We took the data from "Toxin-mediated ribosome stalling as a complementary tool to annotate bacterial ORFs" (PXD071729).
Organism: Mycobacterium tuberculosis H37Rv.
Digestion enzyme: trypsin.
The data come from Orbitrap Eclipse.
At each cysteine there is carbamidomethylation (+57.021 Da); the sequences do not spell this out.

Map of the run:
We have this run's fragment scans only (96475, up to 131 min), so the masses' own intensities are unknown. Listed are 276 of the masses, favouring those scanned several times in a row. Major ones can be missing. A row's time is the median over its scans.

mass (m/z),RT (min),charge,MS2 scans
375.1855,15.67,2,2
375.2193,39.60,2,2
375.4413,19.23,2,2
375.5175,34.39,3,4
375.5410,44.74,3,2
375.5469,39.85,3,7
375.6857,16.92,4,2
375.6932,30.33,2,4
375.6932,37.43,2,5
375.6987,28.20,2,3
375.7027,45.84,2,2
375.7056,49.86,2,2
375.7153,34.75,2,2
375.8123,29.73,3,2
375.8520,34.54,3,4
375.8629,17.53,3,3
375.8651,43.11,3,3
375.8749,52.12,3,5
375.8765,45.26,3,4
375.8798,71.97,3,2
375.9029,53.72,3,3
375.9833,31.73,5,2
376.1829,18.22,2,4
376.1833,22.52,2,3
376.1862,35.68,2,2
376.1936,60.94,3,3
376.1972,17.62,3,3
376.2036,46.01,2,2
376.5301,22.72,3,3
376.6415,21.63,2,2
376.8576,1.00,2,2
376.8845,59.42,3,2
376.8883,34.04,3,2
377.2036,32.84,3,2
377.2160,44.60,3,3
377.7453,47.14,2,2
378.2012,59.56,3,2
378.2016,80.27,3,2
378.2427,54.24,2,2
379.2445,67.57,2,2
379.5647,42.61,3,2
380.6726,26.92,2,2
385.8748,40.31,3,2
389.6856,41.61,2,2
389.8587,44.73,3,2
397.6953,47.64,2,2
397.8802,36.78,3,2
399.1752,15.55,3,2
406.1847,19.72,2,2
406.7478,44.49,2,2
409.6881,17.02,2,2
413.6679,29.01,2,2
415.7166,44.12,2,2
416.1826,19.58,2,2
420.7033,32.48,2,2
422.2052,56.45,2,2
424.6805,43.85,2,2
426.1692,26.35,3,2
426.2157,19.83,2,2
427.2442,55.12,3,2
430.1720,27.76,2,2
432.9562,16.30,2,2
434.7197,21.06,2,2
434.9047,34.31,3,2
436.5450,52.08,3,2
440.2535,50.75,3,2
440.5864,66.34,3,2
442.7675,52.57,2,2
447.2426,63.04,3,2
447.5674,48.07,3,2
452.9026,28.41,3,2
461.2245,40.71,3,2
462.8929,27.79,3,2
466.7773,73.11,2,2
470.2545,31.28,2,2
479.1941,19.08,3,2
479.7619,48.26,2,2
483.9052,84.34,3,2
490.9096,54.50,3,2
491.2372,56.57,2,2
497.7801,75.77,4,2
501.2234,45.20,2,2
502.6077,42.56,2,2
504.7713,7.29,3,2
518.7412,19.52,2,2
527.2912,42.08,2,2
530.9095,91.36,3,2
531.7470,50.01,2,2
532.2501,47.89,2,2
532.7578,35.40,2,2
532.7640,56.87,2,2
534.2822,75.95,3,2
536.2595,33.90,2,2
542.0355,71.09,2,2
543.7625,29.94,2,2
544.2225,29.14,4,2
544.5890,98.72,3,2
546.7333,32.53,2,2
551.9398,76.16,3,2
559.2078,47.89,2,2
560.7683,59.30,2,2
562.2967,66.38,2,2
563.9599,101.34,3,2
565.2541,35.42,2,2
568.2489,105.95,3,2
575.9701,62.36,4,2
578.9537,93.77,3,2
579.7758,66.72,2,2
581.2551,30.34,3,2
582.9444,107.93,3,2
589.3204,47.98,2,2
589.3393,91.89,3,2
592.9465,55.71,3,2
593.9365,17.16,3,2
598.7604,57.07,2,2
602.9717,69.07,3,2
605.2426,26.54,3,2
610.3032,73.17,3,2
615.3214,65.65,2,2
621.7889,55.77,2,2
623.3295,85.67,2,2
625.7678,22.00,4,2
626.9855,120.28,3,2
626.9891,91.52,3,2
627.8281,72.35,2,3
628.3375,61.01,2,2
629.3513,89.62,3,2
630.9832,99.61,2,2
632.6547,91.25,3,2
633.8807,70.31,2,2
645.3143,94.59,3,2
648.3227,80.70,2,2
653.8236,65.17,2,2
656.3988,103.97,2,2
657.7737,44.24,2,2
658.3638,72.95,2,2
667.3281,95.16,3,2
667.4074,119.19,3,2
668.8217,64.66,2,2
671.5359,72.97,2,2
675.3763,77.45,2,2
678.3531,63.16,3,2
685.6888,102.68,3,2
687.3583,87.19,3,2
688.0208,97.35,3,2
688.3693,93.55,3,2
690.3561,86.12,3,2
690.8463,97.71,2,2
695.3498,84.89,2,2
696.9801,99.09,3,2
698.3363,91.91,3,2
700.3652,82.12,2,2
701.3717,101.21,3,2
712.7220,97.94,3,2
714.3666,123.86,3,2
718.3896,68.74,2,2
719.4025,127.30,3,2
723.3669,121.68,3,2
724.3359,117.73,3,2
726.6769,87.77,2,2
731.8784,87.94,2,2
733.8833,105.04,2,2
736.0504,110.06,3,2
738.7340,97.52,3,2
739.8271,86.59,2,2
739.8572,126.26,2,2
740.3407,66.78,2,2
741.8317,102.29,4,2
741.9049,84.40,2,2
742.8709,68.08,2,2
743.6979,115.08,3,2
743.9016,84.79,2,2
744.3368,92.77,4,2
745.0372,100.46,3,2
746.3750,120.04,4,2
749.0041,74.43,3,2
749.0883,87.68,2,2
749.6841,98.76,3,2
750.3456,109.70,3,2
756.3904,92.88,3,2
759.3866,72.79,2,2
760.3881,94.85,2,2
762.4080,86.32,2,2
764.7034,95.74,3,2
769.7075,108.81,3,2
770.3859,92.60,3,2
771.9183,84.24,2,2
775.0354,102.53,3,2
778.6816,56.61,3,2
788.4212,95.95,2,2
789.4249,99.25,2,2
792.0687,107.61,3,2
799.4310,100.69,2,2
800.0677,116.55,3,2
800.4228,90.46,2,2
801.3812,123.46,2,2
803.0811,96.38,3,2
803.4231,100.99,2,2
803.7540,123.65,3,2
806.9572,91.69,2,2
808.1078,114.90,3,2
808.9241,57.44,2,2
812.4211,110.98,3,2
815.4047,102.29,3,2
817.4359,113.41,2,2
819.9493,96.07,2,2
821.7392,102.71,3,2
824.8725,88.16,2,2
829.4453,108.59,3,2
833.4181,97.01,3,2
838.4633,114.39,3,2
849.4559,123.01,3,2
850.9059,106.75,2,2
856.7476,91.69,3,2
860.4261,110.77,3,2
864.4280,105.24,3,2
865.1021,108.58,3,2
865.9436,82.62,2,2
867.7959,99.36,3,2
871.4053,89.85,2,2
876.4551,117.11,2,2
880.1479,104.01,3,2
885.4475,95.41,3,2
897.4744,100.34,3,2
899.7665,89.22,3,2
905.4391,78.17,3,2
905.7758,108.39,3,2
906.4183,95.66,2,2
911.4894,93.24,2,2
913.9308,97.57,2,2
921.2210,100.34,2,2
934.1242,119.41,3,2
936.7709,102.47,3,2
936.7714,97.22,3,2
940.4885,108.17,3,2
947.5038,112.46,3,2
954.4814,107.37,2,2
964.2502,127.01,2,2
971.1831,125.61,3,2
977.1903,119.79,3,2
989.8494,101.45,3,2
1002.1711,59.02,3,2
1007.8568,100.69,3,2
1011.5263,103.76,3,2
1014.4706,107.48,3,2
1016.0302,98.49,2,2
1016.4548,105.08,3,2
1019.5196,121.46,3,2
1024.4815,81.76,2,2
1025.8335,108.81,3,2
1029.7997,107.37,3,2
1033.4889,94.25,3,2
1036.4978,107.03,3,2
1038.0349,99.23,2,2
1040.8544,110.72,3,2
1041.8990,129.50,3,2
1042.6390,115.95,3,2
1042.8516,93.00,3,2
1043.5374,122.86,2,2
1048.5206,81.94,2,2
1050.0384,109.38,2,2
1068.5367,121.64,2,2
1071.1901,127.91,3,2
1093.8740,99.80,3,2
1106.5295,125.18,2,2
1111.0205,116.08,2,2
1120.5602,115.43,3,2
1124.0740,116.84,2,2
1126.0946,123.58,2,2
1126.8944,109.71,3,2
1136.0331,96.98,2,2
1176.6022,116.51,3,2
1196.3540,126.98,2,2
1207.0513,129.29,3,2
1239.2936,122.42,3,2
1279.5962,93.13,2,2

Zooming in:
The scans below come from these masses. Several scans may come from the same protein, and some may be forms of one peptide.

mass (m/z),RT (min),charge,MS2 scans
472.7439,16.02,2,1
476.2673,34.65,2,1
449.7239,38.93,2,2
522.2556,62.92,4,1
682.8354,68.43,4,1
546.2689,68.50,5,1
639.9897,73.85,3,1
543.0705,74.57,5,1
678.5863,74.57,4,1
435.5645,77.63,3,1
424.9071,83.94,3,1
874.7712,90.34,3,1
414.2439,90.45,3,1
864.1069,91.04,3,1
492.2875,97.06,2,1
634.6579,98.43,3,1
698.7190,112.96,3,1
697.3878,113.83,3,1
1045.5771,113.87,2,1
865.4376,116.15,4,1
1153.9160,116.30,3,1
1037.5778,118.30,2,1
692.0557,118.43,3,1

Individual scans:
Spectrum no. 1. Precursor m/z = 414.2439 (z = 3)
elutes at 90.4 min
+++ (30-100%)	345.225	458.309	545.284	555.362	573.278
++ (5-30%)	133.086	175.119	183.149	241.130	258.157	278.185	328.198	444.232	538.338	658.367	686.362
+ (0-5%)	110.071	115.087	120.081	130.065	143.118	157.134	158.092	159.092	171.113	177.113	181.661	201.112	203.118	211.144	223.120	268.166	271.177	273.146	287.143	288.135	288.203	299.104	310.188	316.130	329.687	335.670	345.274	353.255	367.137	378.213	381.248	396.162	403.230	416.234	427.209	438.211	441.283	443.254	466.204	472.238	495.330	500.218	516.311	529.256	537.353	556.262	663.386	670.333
Marked peaks:
175.12  y(1)
288.20  y(2)
345.23  y(3)
458.31  y(4)
555.36  y(5)
278.19  y(5)++
258.16  b(2)
444.23  b(3)
573.28  b(4)
287.14  b(4)++
686.36  b(5)
158.09  y(1)-NH3
271.18  y(2)-NH3
328.20  y(3)-NH3
441.28  y(4)-NH3
538.34  y(5)-NH3
241.13  b(2)-NH3
427.21  b(3)-NH3
545.28  a(4)
658.37  a(5)
143.12  int IG-CO
171.11  int IG
183.15  int IP-CO
211.14  int IP
268.17  int PIG
288.14  int WE-CO
316.13  int WE
381.25  int IPIG
159.09  imm W
Top hit: TRWEIPIGLR - 99%
From: ESX-1 secretion system protein EccCb1 (eccCb1, P9WNB1)

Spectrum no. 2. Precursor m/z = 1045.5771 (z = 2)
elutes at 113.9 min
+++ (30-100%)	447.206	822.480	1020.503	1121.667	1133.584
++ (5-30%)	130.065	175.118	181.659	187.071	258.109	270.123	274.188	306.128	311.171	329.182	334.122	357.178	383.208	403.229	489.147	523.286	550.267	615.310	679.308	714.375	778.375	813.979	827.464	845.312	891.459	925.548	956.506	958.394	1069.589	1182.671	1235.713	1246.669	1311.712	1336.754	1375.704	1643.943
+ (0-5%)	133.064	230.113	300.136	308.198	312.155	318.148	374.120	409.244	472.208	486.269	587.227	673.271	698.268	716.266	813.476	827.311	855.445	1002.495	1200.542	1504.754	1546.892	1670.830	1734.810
Marked peaks:
175.12  y(1)
925.55  y(8)
1121.67  y(10)
1235.71  y(11)
1336.75  y(12)
1546.89  y(14)
1643.94  y(15)
822.48  y(15)++
334.12  b(2)
447.21  b(3)
855.45  b(7)
813.48  y(15)-H2O++
270.12  b(2)-CH4SO
383.21  b(3)-CH4SO
306.13  a(2)
308.20  int LPP
311.17  int NPV
329.18  int LTN
409.24  int PPLT
523.29  int PPLTN
813.98  y(15)-H2O++ iso1
Top hit: M(+15.99)WLPPLTNPVPLNELIAR - 90%
From: ESX-1 secretion system protein EccCb1 (eccCb1, P9WNB1)
Probably mixed in: ADAVDDEELLELVEM(+15.99)EVR [z=2] - b(2) 187.07, b(3) 258.11, y(2) 274.19, b(4) 357.18, y(3) 403.23, y(4) 550.27, b(6) 587.23, y(5) 679.31, y(6) 778.38, b(8) 845.31, y(7) 891.46, b(9) 958.39, y(8) 1020.50, y(9) 1133.58, y(10) 1246.67, y(12) 1504.75, y(14) 1734.81

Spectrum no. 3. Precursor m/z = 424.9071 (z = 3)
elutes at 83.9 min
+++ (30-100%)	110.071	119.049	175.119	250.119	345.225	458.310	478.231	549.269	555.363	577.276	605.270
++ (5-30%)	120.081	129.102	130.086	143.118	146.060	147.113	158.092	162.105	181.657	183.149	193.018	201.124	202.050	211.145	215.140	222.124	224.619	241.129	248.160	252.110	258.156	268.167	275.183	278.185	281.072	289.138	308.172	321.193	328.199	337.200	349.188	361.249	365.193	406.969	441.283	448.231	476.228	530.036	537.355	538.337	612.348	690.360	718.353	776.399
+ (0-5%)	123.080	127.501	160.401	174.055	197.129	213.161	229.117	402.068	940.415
Against scan 1, the neutral mass is about 31.99 Da heavier. Recurring here: scan 1's b(2), y(1), y(3), y(4), y(5) and y(5)++. Shifted by that mass: scan 1's b(3) to 476.23, b(4) to 605.27, b(5) to 718.35.
Marked peaks:
175.12  y(1)
345.23  y(3)
458.31  y(4)
555.36  y(5)
278.19  y(5)++
258.16  b(2)
476.23  b(3)
605.27  b(4)
718.35  b(5)
158.09  y(1)-NH3
328.20  y(3)-NH3
441.28  y(4)-NH3
538.34  y(5)-NH3
241.13  b(2)-NH3
448.23  a(3)
577.28  a(4)
690.36  a(5)
183.15  int IP-CO
211.15  int IP
268.17  int PIG
Top hit: TRW(+31.99)EIPIGLR - 90%
From: ESX-1 secretion system protein EccCb1 (eccCb1, P9WNB1)

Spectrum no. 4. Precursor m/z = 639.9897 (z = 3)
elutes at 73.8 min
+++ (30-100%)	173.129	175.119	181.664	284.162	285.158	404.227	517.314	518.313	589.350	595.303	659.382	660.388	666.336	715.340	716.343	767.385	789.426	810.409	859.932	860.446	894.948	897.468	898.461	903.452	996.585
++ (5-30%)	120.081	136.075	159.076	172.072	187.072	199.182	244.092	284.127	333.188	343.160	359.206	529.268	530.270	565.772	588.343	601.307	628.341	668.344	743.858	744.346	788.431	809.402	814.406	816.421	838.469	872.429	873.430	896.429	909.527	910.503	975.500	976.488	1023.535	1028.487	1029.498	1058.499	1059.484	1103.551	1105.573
Marked peaks:
175.12  y(1)
359.21  y(3)
668.34  y(6)
810.41  y(8)
897.47  y(9)
1028.49  y(10)
872.43  b(17)++
284.16  b(3)-H2O
873.43  b(8)-NH3
1029.50  y(10) iso1
Top hit: STLLQTM(+15.99)VMSAAATHSPR - 80% or STLLQTMVM(+15.99)SAAATHSPR - 5%
Too few site-determining ions to place the modification firmly.
From: ESX-1 secretion system protein EccCb1 (eccCb1, P9WNB1)
Probably mixed in: RTEAAADVGADAEAAIAASR [z=3] - y(3) 333.19, y(4) 404.23, y(6) 588.34, y(7) 659.38, b(7) 715.34, y(8) 788.43, b(8) 814.41

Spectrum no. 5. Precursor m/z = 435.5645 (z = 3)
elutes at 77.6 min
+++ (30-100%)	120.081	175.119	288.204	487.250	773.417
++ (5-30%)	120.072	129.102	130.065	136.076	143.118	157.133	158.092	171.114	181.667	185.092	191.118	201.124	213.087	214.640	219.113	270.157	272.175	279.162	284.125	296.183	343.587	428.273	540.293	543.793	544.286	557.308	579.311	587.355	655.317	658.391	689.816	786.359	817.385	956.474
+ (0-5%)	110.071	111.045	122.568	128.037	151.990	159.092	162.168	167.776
Marked peaks:
175.12  y(1)
428.27  y(3)
214.64  y(3)++
557.31  y(4)
279.16  y(4)++
487.25  y(8)++
543.79  y(9)++
579.31  y(10)++
219.11  b(2)
158.09  y(1)-NH3
540.29  y(4)-NH3
270.16  y(4)-H2O++
655.32  y(5)-NH3
786.36  y(6)-NH3
191.12  a(2)
143.12  int LG-CO
171.11  int LG
120.08  imm F
Top hit: FALGIMDEPRR - 99%
From: ESX-1 secretion system protein EccCb1 (eccCb1, P9WNB1)

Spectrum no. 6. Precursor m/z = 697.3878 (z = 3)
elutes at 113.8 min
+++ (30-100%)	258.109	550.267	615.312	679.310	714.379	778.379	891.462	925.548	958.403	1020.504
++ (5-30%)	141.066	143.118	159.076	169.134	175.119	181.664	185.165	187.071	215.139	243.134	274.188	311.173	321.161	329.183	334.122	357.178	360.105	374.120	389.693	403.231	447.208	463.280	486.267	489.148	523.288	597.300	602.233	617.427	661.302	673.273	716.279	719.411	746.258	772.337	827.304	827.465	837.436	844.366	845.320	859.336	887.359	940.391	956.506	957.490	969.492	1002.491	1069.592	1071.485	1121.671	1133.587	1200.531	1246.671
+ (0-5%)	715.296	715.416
Same neutral mass as scan 2, in a different charge state and at about the same time. Shared peaks include that scan's b(2), b(3), y(1), y(8) and y(10).
Marked peaks:
175.12  y(1)
715.42  y(6)
925.55  y(8)
463.28  y(8)++
1121.67  y(10)
334.12  b(2)
447.21  b(3)
969.49  b(8)
837.44  b(7)-H2O
Top hit: M(+15.99)WLPPLTNPVPLNELIAR - 90%
From: ESX-1 secretion system protein EccCb1 (eccCb1, P9WNB1)
Probably mixed in: ADAVDDEELLELVEM(+15.99)EVR [z=3] - b(2) 187.07, b(3) 258.11, y(2) 274.19, b(4) 357.18, y(3) 403.23, y(4) 550.27, y(5) 679.31, b(7) 716.28, y(6) 778.38, b(8) 845.32, y(7) 891.46, b(9) 958.40, y(8) 1020.50, b(10) 1071.49, y(9) 1133.59, b(11) 1200.53, y(10) 1246.67

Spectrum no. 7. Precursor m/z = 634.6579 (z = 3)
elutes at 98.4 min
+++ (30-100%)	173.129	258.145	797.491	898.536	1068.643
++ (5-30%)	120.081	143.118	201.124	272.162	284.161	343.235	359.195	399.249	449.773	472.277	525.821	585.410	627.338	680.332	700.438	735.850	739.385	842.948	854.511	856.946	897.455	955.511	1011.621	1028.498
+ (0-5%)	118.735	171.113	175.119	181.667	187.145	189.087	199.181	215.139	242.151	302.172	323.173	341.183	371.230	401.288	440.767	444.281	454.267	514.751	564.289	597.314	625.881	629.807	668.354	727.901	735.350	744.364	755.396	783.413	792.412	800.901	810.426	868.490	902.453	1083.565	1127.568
Marked peaks:
175.12  y(1)
597.31  y(5)
668.35  y(6)
739.39  y(7)
810.43  y(8)
897.46  y(9)
1028.50  y(10)
514.75  y(10)++
1127.57  y(11)
564.29  y(11)++
629.81  y(12)++
680.33  y(13)++
744.36  y(14)++
800.90  y(15)++
189.09  b(2)
302.17  b(3)
792.41  y(8)-H2O
735.35  y(14)-H2O++
735.85  y(14)-NH3++
284.16  b(3)-H2O
627.34  b(6)-NH3
Top hit: STLLQTMVMSAAATHSPR - 90%
From: ESX-1 secretion system protein EccCb1 (eccCb1, P9WNB1)
Probably mixed in: SIGITPDALILR [z=2] - b(2) 201.12, b(3) 258.15, b(4) 371.23, y(3) 401.29, b(5) 472.28, y(5) 585.41, y(6) 700.44, b(8) 755.40, y(7) 797.49, y(8) 898.54, y(9) 1011.62, y(10) 1068.64

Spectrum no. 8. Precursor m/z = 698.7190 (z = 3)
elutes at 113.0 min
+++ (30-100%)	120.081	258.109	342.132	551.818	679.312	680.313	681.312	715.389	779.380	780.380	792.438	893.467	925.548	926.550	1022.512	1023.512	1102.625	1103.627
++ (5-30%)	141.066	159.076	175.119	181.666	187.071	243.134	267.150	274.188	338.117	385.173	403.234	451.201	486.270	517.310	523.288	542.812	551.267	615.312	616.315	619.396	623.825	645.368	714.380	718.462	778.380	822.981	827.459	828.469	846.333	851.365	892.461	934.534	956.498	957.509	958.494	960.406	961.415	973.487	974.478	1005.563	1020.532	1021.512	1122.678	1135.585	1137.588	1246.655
Marked peaks:
175.12  y(1)
925.55  y(8)
338.12  b(2)
451.20  b(3)
973.49  b(8)
926.55  y(8) iso1
Top hit: M(+15.99)W(+3.99)LPPLTNPVPLNELIAR - 30%
From: ESX-1 secretion system protein EccCb1 (eccCb1, P9WNB1), if the peptide is right

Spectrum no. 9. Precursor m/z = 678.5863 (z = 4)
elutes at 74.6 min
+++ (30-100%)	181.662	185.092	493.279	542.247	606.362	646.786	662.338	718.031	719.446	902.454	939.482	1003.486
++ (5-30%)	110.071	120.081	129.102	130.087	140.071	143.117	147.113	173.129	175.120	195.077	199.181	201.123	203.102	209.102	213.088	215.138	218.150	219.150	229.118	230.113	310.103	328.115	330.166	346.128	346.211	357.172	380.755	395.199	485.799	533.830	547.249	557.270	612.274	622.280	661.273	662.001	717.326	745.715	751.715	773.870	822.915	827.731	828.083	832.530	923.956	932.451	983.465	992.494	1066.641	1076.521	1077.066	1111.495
Marked peaks:
147.11  y(1)
218.15  y(2)
346.21  y(4)
493.28  y(5)
606.36  y(6)
719.45  y(7)
832.53  y(8)
1066.64  y(10)
533.83  y(10)++
923.96  y(16)++
992.49  y(17)++
662.00  y(17)+++
1076.52  y(19)++
718.03  y(19)+++
751.72  y(20)+++
346.13  b(3)
129.10  y(1)-H2O
130.09  y(1)-NH3
201.12  y(2)-NH3
213.09  b(2)-H2O
328.12  b(3)-H2O
542.25  b(5)-H2O
203.10  a(2)
209.10  int AH
215.14  int LT
229.12  int DL
330.17  int TDL
110.07  imm H
120.08  imm F
662.34  y(17)+++ iso1
Top hit: ETDLTPAHCHMHTNPHLLIFGAAK - 99%
From: ESX-1 secretion system protein EccCb1 (eccCb1, P9WNB1)

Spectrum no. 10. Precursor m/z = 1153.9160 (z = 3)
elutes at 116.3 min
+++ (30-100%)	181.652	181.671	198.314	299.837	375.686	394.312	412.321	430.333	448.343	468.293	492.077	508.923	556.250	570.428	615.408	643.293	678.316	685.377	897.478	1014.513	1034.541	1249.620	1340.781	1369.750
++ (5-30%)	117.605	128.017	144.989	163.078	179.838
Marked peaks:
468.29  y(4)
897.48  y(8)
1034.54  y(9)
1249.62  y(11)
556.25  b(5)
643.29  b(6)
678.32  b(13)++
Top hit: FDGVHSADNLVEAITAGVTQIASQHTEQAPPVR picked at isotope +1 - 60%
From: ESX-1 secretion system protein EccCb1 (eccCb1, P9WNB1), if the peptide is right

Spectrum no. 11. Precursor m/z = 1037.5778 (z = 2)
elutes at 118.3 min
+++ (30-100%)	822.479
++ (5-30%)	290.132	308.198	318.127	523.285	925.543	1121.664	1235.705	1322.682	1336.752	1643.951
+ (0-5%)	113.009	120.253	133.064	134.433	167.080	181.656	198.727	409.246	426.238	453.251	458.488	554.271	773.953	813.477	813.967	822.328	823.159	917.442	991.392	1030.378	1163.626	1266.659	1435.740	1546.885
Relative to scan 2, this peptide measures about 16.00 Da lighter. The peaks in common include that scan's y(8), y(10), y(11), y(12), y(14), y(15) and y(15)++. Shifted by that mass: scan 2's b(2) to 318.13.
Marked peaks:
925.54  y(8)
1121.66  y(10)
1235.71  y(11)
1336.75  y(12)
1546.89  y(14)
773.95  y(14)++
1643.95  y(15)
822.48  y(15)++
318.13  b(2)
813.48  y(15)-H2O++
813.97  y(15)-NH3++
290.13  a(2)
308.20  int LPP
409.25  int PPLT
523.29  int PPLTN
Top hit: MWLPPLTNPVPLNELIAR - 90%
From: ESX-1 secretion system protein EccCb1 (eccCb1, P9WNB1)

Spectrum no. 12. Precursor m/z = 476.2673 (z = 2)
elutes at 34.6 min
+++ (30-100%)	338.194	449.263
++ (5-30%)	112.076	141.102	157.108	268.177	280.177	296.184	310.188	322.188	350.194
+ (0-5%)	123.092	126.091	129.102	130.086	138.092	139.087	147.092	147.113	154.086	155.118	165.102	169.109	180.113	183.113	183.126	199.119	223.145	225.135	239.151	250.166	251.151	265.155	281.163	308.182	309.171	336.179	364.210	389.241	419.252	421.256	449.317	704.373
Marked peaks:
147.11  y(1)
704.37  b(6)
129.10  y(1)-H2O
130.09  y(1)-NH3
239.15  b(2)-NH3
Top hit: VRDYLGTK - 90%
From: ESX-1 secretion system protein EccCb1 (eccCb1, P9WNB1)

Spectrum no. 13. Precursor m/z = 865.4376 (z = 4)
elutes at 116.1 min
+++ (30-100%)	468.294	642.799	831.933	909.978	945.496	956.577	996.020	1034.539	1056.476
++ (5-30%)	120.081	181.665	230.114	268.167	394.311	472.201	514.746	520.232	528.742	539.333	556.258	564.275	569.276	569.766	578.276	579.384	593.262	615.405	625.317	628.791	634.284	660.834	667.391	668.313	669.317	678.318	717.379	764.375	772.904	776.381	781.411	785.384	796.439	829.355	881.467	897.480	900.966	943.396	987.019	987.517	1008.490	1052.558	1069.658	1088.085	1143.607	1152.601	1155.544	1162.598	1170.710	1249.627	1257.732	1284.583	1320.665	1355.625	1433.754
Marked peaks:
468.29  y(4)
539.33  y(5)
667.39  y(6)
796.44  y(7)
897.48  y(8)
1034.54  y(9)
1162.60  y(10)
1249.63  y(11)
625.32  y(11)++
1320.67  y(12)
660.83  y(12)++
1433.75  y(13)
717.38  y(13)++
781.41  y(14)++
831.93  y(15)++
881.47  y(16)++
909.98  y(17)++
945.50  y(18)++
996.02  y(19)++
1052.56  y(20)++
1088.09  y(21)++
1152.60  y(22)++
556.26  b(5)
829.36  b(8)
943.40  b(9)
472.20  b(9)++
1056.48  b(10)
528.74  b(10)++
1155.54  b(11)
578.28  b(11)++
1284.58  b(12)
642.80  b(12)++
1355.63  b(13)
678.32  b(13)++
785.38  b(15)++
772.90  y(14)-NH3++
900.97  y(17)-H2O++
987.02  y(19)-H2O++
987.52  y(19)-NH3++
1143.61  y(22)-H2O++
520.23  b(10)-NH3++
569.28  b(11)-H2O++
569.77  b(11)-NH3++
634.28  b(12)-NH3++
669.32  b(13)-H2O++
776.38  b(15)-H2O++
230.11  int TQ
120.08  imm F
Top hit: FDGVHSADNLVEAITAGVTQIASQHTEQAPPVR - 99%
From: ESX-1 secretion system protein EccCb1 (eccCb1, P9WNB1)

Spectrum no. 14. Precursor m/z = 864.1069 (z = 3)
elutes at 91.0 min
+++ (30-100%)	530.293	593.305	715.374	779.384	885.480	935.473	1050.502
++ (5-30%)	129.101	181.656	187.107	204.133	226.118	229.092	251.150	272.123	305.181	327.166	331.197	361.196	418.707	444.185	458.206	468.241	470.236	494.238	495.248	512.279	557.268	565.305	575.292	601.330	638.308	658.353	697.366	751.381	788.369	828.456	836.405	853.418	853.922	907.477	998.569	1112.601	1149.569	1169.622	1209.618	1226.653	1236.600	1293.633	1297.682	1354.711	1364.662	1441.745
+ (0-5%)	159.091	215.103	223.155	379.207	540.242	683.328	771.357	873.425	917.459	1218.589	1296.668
Marked peaks:
204.13  y(2)
305.18  y(3)
530.29  y(5)
601.33  y(6)
658.35  y(7)
715.37  y(8)
828.46  y(9)
885.48  y(10)
998.57  y(11)
1112.60  y(12)
1169.62  y(13)
1226.65  y(14)
1297.68  y(15)
1354.71  y(16)
1441.75  y(17)
251.15  b(2)
379.21  b(3)
494.24  b(4)
593.31  b(5)
779.38  b(6)
836.41  b(7)
418.71  b(7)++
935.47  b(8)
468.24  b(8)++
1050.50  b(9)
1149.57  b(10)
575.29  b(10)++
1236.60  b(11)
1293.63  b(12)
1364.66  b(13)
853.42  b(17)++
129.10  y(1)-H2O
187.11  y(2)-NH3
512.28  y(5)-H2O
697.37  y(8)-H2O
1209.62  y(14)-NH3
361.20  b(3)-H2O
917.46  b(8)-H2O
1218.59  b(11)-H2O
638.31  b(12)-H2O++
788.37  b(16)-NH3++
873.43  b(18)-NH3++
223.16  a(2)
565.31  a(5)
907.48  a(8)
215.10  int DV
226.12  int PQ
229.09  int GGN
272.12  int GVD
327.17  int PQT
458.21  int DVWG
159.09  imm W
853.92  b(17)++ iso1
Top hit: HLQDVWGVDVSGAGGNIGIGGAPQTGK - 99%
From: ESX-1 secretion system protein EccCb1 (eccCb1, P9WNB1)

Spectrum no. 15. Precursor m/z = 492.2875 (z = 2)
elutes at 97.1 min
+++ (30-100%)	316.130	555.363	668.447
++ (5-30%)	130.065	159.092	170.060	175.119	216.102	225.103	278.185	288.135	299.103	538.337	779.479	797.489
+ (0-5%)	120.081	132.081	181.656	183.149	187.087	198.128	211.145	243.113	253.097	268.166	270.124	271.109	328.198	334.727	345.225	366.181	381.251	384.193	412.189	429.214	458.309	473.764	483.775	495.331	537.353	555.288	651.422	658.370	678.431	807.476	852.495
Compared with scan 1, the neutral mass is about 257.15 Da lighter. Recurring here: that scan's y(1), y(3), y(4), y(5) and y(5)++. Shifted by that mass: that scan's b(4) to 316.13 (b(2) here), b(5) to 429.21 (b(3) here).
Marked peaks:
175.12  y(1)
345.23  y(3)
458.31  y(4)
555.36  y(5)
278.19  y(5)++
668.45  y(6)
334.73  y(6)++
797.49  y(7)
316.13  b(2)
429.21  b(3)
328.20  y(3)-NH3
538.34  y(5)-NH3
651.42  y(6)-NH3
779.48  y(7)-H2O
288.14  a(2)
483.78  p-NH3++
183.15  int IP-CO
211.15  int IP
268.17  int PIG
381.25  int IPIG
159.09  imm W
Top hit: WEIPIGLR - 99%
From: ESX-1 secretion system protein EccCb1 (eccCb1, P9WNB1)

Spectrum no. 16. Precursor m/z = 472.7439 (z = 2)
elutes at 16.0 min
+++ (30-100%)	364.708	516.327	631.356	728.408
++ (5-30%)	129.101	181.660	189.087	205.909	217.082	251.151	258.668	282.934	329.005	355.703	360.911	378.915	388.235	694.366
Marked peaks:
388.24  y(3)
516.33  y(4)
258.67  y(4)++
631.36  y(5)
728.41  y(6)
364.71  y(6)++
217.08  b(2)
355.70  y(6)-H2O++
189.09  a(2)
Top hit: SEPDKVNR - 99%
From: ESX-1 secretion system protein EccCb1 (eccCb1, P9WNB1)

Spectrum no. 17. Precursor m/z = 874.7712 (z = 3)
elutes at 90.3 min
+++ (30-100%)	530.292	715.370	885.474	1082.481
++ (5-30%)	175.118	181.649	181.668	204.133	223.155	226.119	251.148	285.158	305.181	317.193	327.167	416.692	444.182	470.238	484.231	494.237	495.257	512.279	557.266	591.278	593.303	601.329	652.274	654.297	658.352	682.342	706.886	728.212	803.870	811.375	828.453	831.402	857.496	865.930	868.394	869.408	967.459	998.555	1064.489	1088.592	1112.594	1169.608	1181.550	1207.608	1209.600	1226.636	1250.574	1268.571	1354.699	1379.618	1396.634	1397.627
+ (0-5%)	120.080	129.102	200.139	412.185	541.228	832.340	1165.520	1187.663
Relative to scan 14, the neutral mass is about 31.99 Da heavier. The peaks in common include that scan's y(8), y(9), y(10), y(11), y(12), y(13), y(14) and y(16). Moved by the same mass, divided by the ion's charge: scan 14's b(6) to 811.38, b(7) to 868.39, b(8) to 967.46, b(8)++ to 484.23, b(9) to 1082.48.
Marked peaks:
204.13  y(2)
305.18  y(3)
530.29  y(5)
601.33  y(6)
658.35  y(7)
715.37  y(8)
828.45  y(9)
885.47  y(10)
998.56  y(11)
1112.59  y(12)
1169.61  y(13)
1226.64  y(14)
1354.70  y(16)
251.15  b(2)
494.24  b(4)
593.30  b(5)
811.38  b(6)
868.39  b(7)
967.46  b(8)
484.23  b(8)++
1082.48  b(9)
1181.55  b(10)
591.28  b(10)++
1268.57  b(11)
1396.63  b(13)
869.41  b(17)++
129.10  y(1)-H2O
512.28  y(5)-H2O
1209.60  y(14)-NH3
1064.49  b(9)-H2O
1250.57  b(11)-H2O
654.30  b(12)-H2O++
1379.62  b(13)-NH3
803.87  b(16)-H2O++
223.16  a(2)
226.12  int PQ
327.17  int PQT
1397.63  b(13) iso1
Top hit: HLQDVW(+31.99)GVDVSGAGGNIGIGGAPQTGK - 90%
From: ESX-1 secretion system protein EccCb1 (eccCb1, P9WNB1)

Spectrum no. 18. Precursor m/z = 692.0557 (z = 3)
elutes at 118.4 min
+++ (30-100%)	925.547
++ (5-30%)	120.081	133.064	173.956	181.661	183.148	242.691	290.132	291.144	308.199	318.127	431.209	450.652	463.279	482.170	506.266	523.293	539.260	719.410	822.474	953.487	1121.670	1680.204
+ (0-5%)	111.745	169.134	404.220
The same neutral mass as scan 11, at another charge and at about the same time. Shared peaks include scan 11's b(2), y(8), y(10) and y(15)++.
Marked peaks:
925.55  y(8)
463.28  y(8)++
1121.67  y(10)
822.47  y(15)++
318.13  b(2)
431.21  b(3)
953.49  b(8)
290.13  a(2)
308.20  int LPP
Top hit: MWLPPLTNPVPLNELIAR - 60%
From: ESX-1 secretion system protein EccCb1 (eccCb1, P9WNB1), if the peptide is right

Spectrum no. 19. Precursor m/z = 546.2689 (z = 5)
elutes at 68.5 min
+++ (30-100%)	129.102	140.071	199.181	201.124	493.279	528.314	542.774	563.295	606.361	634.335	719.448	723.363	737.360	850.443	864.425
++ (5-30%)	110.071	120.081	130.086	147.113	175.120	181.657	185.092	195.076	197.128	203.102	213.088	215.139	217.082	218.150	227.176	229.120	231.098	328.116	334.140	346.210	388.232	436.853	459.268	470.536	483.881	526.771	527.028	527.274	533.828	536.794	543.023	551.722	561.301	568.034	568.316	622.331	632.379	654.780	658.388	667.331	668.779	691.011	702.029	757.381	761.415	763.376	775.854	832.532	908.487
Against scan 9, the neutral mass is about 15.99 Da heavier. Recurring here: that scan's y(1), y(2), y(4), y(5), y(6), y(7), y(8) and y(10)++. Shifted by that mass, divided by the ion's charge: scan 9's y(17)+++ to 667.33, y(19)+++ to 723.36.
Marked peaks:
147.11  y(1)
218.15  y(2)
346.21  y(4)
493.28  y(5)
606.36  y(6)
719.45  y(7)
832.53  y(8)
533.83  y(10)++
667.33  y(17)+++
691.01  y(18)+++
723.36  y(19)+++
231.10  b(2)
129.10  y(1)-H2O
130.09  y(1)-NH3
201.12  y(2)-NH3
213.09  b(2)-H2O
328.12  b(3)-H2O
203.10  a(2)
110.07  imm H
120.08  imm F
Top hit: ETDLTPAHCHM(+15.99)HTNPHLLIFGAAK - 99%
From: ESX-1 secretion system protein EccCb1 (eccCb1, P9WNB1)
Probably mixed in: LLTEAPFGSR [z=2] - y(1) 175.12, b(2) 227.18, y(5) 563.30, y(6) 634.34, y(7) 763.38, y(8) 864.43

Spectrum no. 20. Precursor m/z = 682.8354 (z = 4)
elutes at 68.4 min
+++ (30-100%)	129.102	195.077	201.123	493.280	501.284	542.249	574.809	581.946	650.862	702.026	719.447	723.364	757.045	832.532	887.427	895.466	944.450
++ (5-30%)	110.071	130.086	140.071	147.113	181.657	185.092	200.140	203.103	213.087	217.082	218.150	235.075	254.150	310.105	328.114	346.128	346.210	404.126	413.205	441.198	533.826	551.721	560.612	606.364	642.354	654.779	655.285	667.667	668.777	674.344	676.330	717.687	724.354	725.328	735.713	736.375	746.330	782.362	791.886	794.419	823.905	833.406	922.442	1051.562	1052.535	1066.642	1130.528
Marked peaks:
147.11  y(1)
218.15  y(2)
346.21  y(4)
493.28  y(5)
606.36  y(6)
719.45  y(7)
832.53  y(8)
1066.64  y(10)
533.83  y(10)++
723.36  y(19)+++
757.05  y(20)+++
346.13  b(3)
129.10  y(1)-H2O
130.09  y(1)-NH3
200.14  y(2)-H2O
201.12  y(2)-NH3
213.09  b(2)-H2O
328.11  b(3)-H2O
441.20  b(4)-H2O
542.25  b(5)-H2O
203.10  a(2)
110.07  imm H
Top hit: ETDLTPAHCHM(+15.99)HTNPHLLIFGAAK picked at isotope +1 - 85%
From: ESX-1 secretion system protein EccCb1 (eccCb1, P9WNB1)

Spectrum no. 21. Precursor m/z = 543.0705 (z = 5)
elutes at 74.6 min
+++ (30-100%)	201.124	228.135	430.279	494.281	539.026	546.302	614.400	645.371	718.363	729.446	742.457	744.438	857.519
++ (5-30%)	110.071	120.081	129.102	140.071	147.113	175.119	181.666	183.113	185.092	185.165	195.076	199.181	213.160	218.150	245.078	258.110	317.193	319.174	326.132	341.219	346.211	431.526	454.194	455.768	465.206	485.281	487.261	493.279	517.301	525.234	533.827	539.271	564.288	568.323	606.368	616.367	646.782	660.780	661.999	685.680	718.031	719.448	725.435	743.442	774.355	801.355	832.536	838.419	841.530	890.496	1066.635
The same neutral mass as scan 9, in a different charge state and at about the same time. The peaks in common include scan 9's y(5), y(6), y(7), y(8), y(10), y(10)++, y(17)+++ and y(19)+++.
Marked peaks:
147.11  y(1)
218.15  y(2)
346.21  y(4)
493.28  y(5)
606.37  y(6)
719.45  y(7)
832.54  y(8)
1066.64  y(10)
533.83  y(10)++
662.00  y(17)+++
685.68  y(18)+++
718.03  y(19)+++
129.10  y(1)-H2O
201.12  y(2)-NH3
110.07  imm H
120.08  imm F
718.36  y(19)+++ iso1
Top hit: ETDLTPAHCHMHTNPHLLIFGAAK - 90%
From: ESX-1 secretion system protein EccCb1 (eccCb1, P9WNB1)
Probably mixed in: GAVIVVNLSGR [z=2] - y(1) 175.12, b(3) 228.14, y(3) 319.17, b(4) 341.22, y(5) 546.30, y(6) 645.37, y(7) 744.44, y(8) 857.52

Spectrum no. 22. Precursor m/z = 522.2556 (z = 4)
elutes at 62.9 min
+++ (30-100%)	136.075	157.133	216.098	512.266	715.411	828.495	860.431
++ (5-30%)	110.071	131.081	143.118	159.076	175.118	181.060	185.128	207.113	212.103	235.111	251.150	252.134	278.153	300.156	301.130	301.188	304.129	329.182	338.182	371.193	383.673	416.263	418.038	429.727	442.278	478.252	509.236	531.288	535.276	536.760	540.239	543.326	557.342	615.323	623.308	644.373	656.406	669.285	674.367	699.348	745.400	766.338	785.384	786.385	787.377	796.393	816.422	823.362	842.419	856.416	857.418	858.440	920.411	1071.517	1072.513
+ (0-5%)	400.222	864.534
Marked peaks:
175.12  y(1)
338.18  y(2)
540.24  y(4)
669.29  y(5)
766.34  y(6)
383.67  y(6)++
823.36  y(7)
920.41  y(8)
509.24  y(9)++
251.15  b(2)
858.44  b(7)
429.73  b(7)++
478.25  b(8)++
535.28  b(9)++
252.13  int PPG
110.07  imm H
136.08  imm Y
Top hit: IHLHELDPNPPGPESDYR - 99%
From: ESX-1 secretion system protein EccCb1 (eccCb1, P9WNB1)
Probably mixed in: AIDAMTPIGR [z=2] - b(2) 185.13, b(3) 300.16, b(4) 371.19, y(4) 442.28, y(5) 543.33, y(6) 674.37, y(7) 745.40, y(8) 860.43

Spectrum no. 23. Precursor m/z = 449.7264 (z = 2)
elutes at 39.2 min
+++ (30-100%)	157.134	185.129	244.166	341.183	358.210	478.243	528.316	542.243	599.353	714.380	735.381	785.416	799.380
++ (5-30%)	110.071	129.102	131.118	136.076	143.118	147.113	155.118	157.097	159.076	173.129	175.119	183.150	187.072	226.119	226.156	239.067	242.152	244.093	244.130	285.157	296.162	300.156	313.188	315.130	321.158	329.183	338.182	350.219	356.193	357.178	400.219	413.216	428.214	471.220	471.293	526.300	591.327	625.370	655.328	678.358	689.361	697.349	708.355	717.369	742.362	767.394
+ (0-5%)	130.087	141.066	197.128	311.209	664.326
Marked peaks:
175.12  y(1)
338.18  y(2)
542.24  y(4)
655.33  y(5)
742.36  y(6)
799.38  y(7)
157.10  b(2)
244.13  b(3)
321.16  y(2)-NH3
478.24  y(4)-CH4SO
591.33  y(5)-CH4SO
678.36  y(6)-CH4SO
735.38  y(7)-CH4SO
226.12  b(3)-H2O
129.10  a(2)
136.08  imm Y
Top hit: VGSIGM(+15.99)YR - 99%
From: ESX-1 secretion system protein EccCb1 (eccCb1, P9WNB1)
Probably mixed in: LADAGLNPK [z=2] - y(1) 147.11, b(2) 185.13, y(2) 244.17, b(3) 300.16, y(3) 358.21, b(5) 428.21, y(4) 471.29, y(5) 528.32, y(6) 599.35, y(7) 714.38, y(8) 785.42

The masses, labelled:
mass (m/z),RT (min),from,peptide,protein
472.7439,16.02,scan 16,SEPDKVNR,eccCb1
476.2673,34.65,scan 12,VRDYLGTK,eccCb1
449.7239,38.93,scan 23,VGSIGM(+15.99)YR,eccCb1
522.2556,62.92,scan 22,IHLHELDPNPPGPESDYR,eccCb1
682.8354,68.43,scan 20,ETDLTPAHCHM(+15.99)HTNPHLLIFGAAK picked at isotope +1,eccCb1
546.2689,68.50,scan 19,ETDLTPAHCHM(+15.99)HTNPHLLIFGAAK,eccCb1
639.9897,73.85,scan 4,STLLQTM(+15.99)VMSAAATHSPR (site uncertain),eccCb1
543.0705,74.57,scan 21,ETDLTPAHCHMHTNPHLLIFGAAK,eccCb1
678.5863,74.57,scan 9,ETDLTPAHCHMHTNPHLLIFGAAK,eccCb1
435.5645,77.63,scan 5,FALGIMDEPRR,eccCb1
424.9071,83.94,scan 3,TRW(+31.99)EIPIGLR,eccCb1
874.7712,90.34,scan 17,HLQDVW(+31.99)GVDVSGAGGNIGIGGAPQTGK,eccCb1
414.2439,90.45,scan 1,TRWEIPIGLR,eccCb1
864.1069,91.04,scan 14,HLQDVWGVDVSGAGGNIGIGGAPQTGK,eccCb1
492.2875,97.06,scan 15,WEIPIGLR,eccCb1
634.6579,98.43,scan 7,STLLQTMVMSAAATHSPR,eccCb1
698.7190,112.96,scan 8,M(+15.99)W(+3.99)LPPLTNPVPLNELIAR (only a guess),"eccCb1, if the peptide is right"
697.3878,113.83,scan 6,M(+15.99)WLPPLTNPVPLNELIAR,eccCb1
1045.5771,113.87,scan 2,M(+15.99)WLPPLTNPVPLNELIAR,eccCb1
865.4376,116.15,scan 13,FDGVHSADNLVEAITAGVTQIASQHTEQAPPVR,eccCb1
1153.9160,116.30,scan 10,FDGVHSADNLVEAITAGVTQIASQHTEQAPPVR picked at isotope +1 (uncertain),"eccCb1, if the peptide is right"
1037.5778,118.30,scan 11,MWLPPLTNPVPLNELIAR,eccCb1
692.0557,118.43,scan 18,MWLPPLTNPVPLNELIAR (uncertain),"eccCb1, if the peptide is right"

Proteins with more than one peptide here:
- Scans 1, 2, 3, 4, 5, 6, 7, 9, 11, 12, 13, 14, 15, 16, 17, 19, 20, 21, 22 and 23: 12 peptides of ESX-1 secretion system protein EccCb1 (eccCb1, P9WNB1). These scans cover residues 28-45, 53-108, 138-145, 166-173, 240-247, 290-322 and 328-379 of its 591 residues. Scans 8, 10 and 18 may belong here too.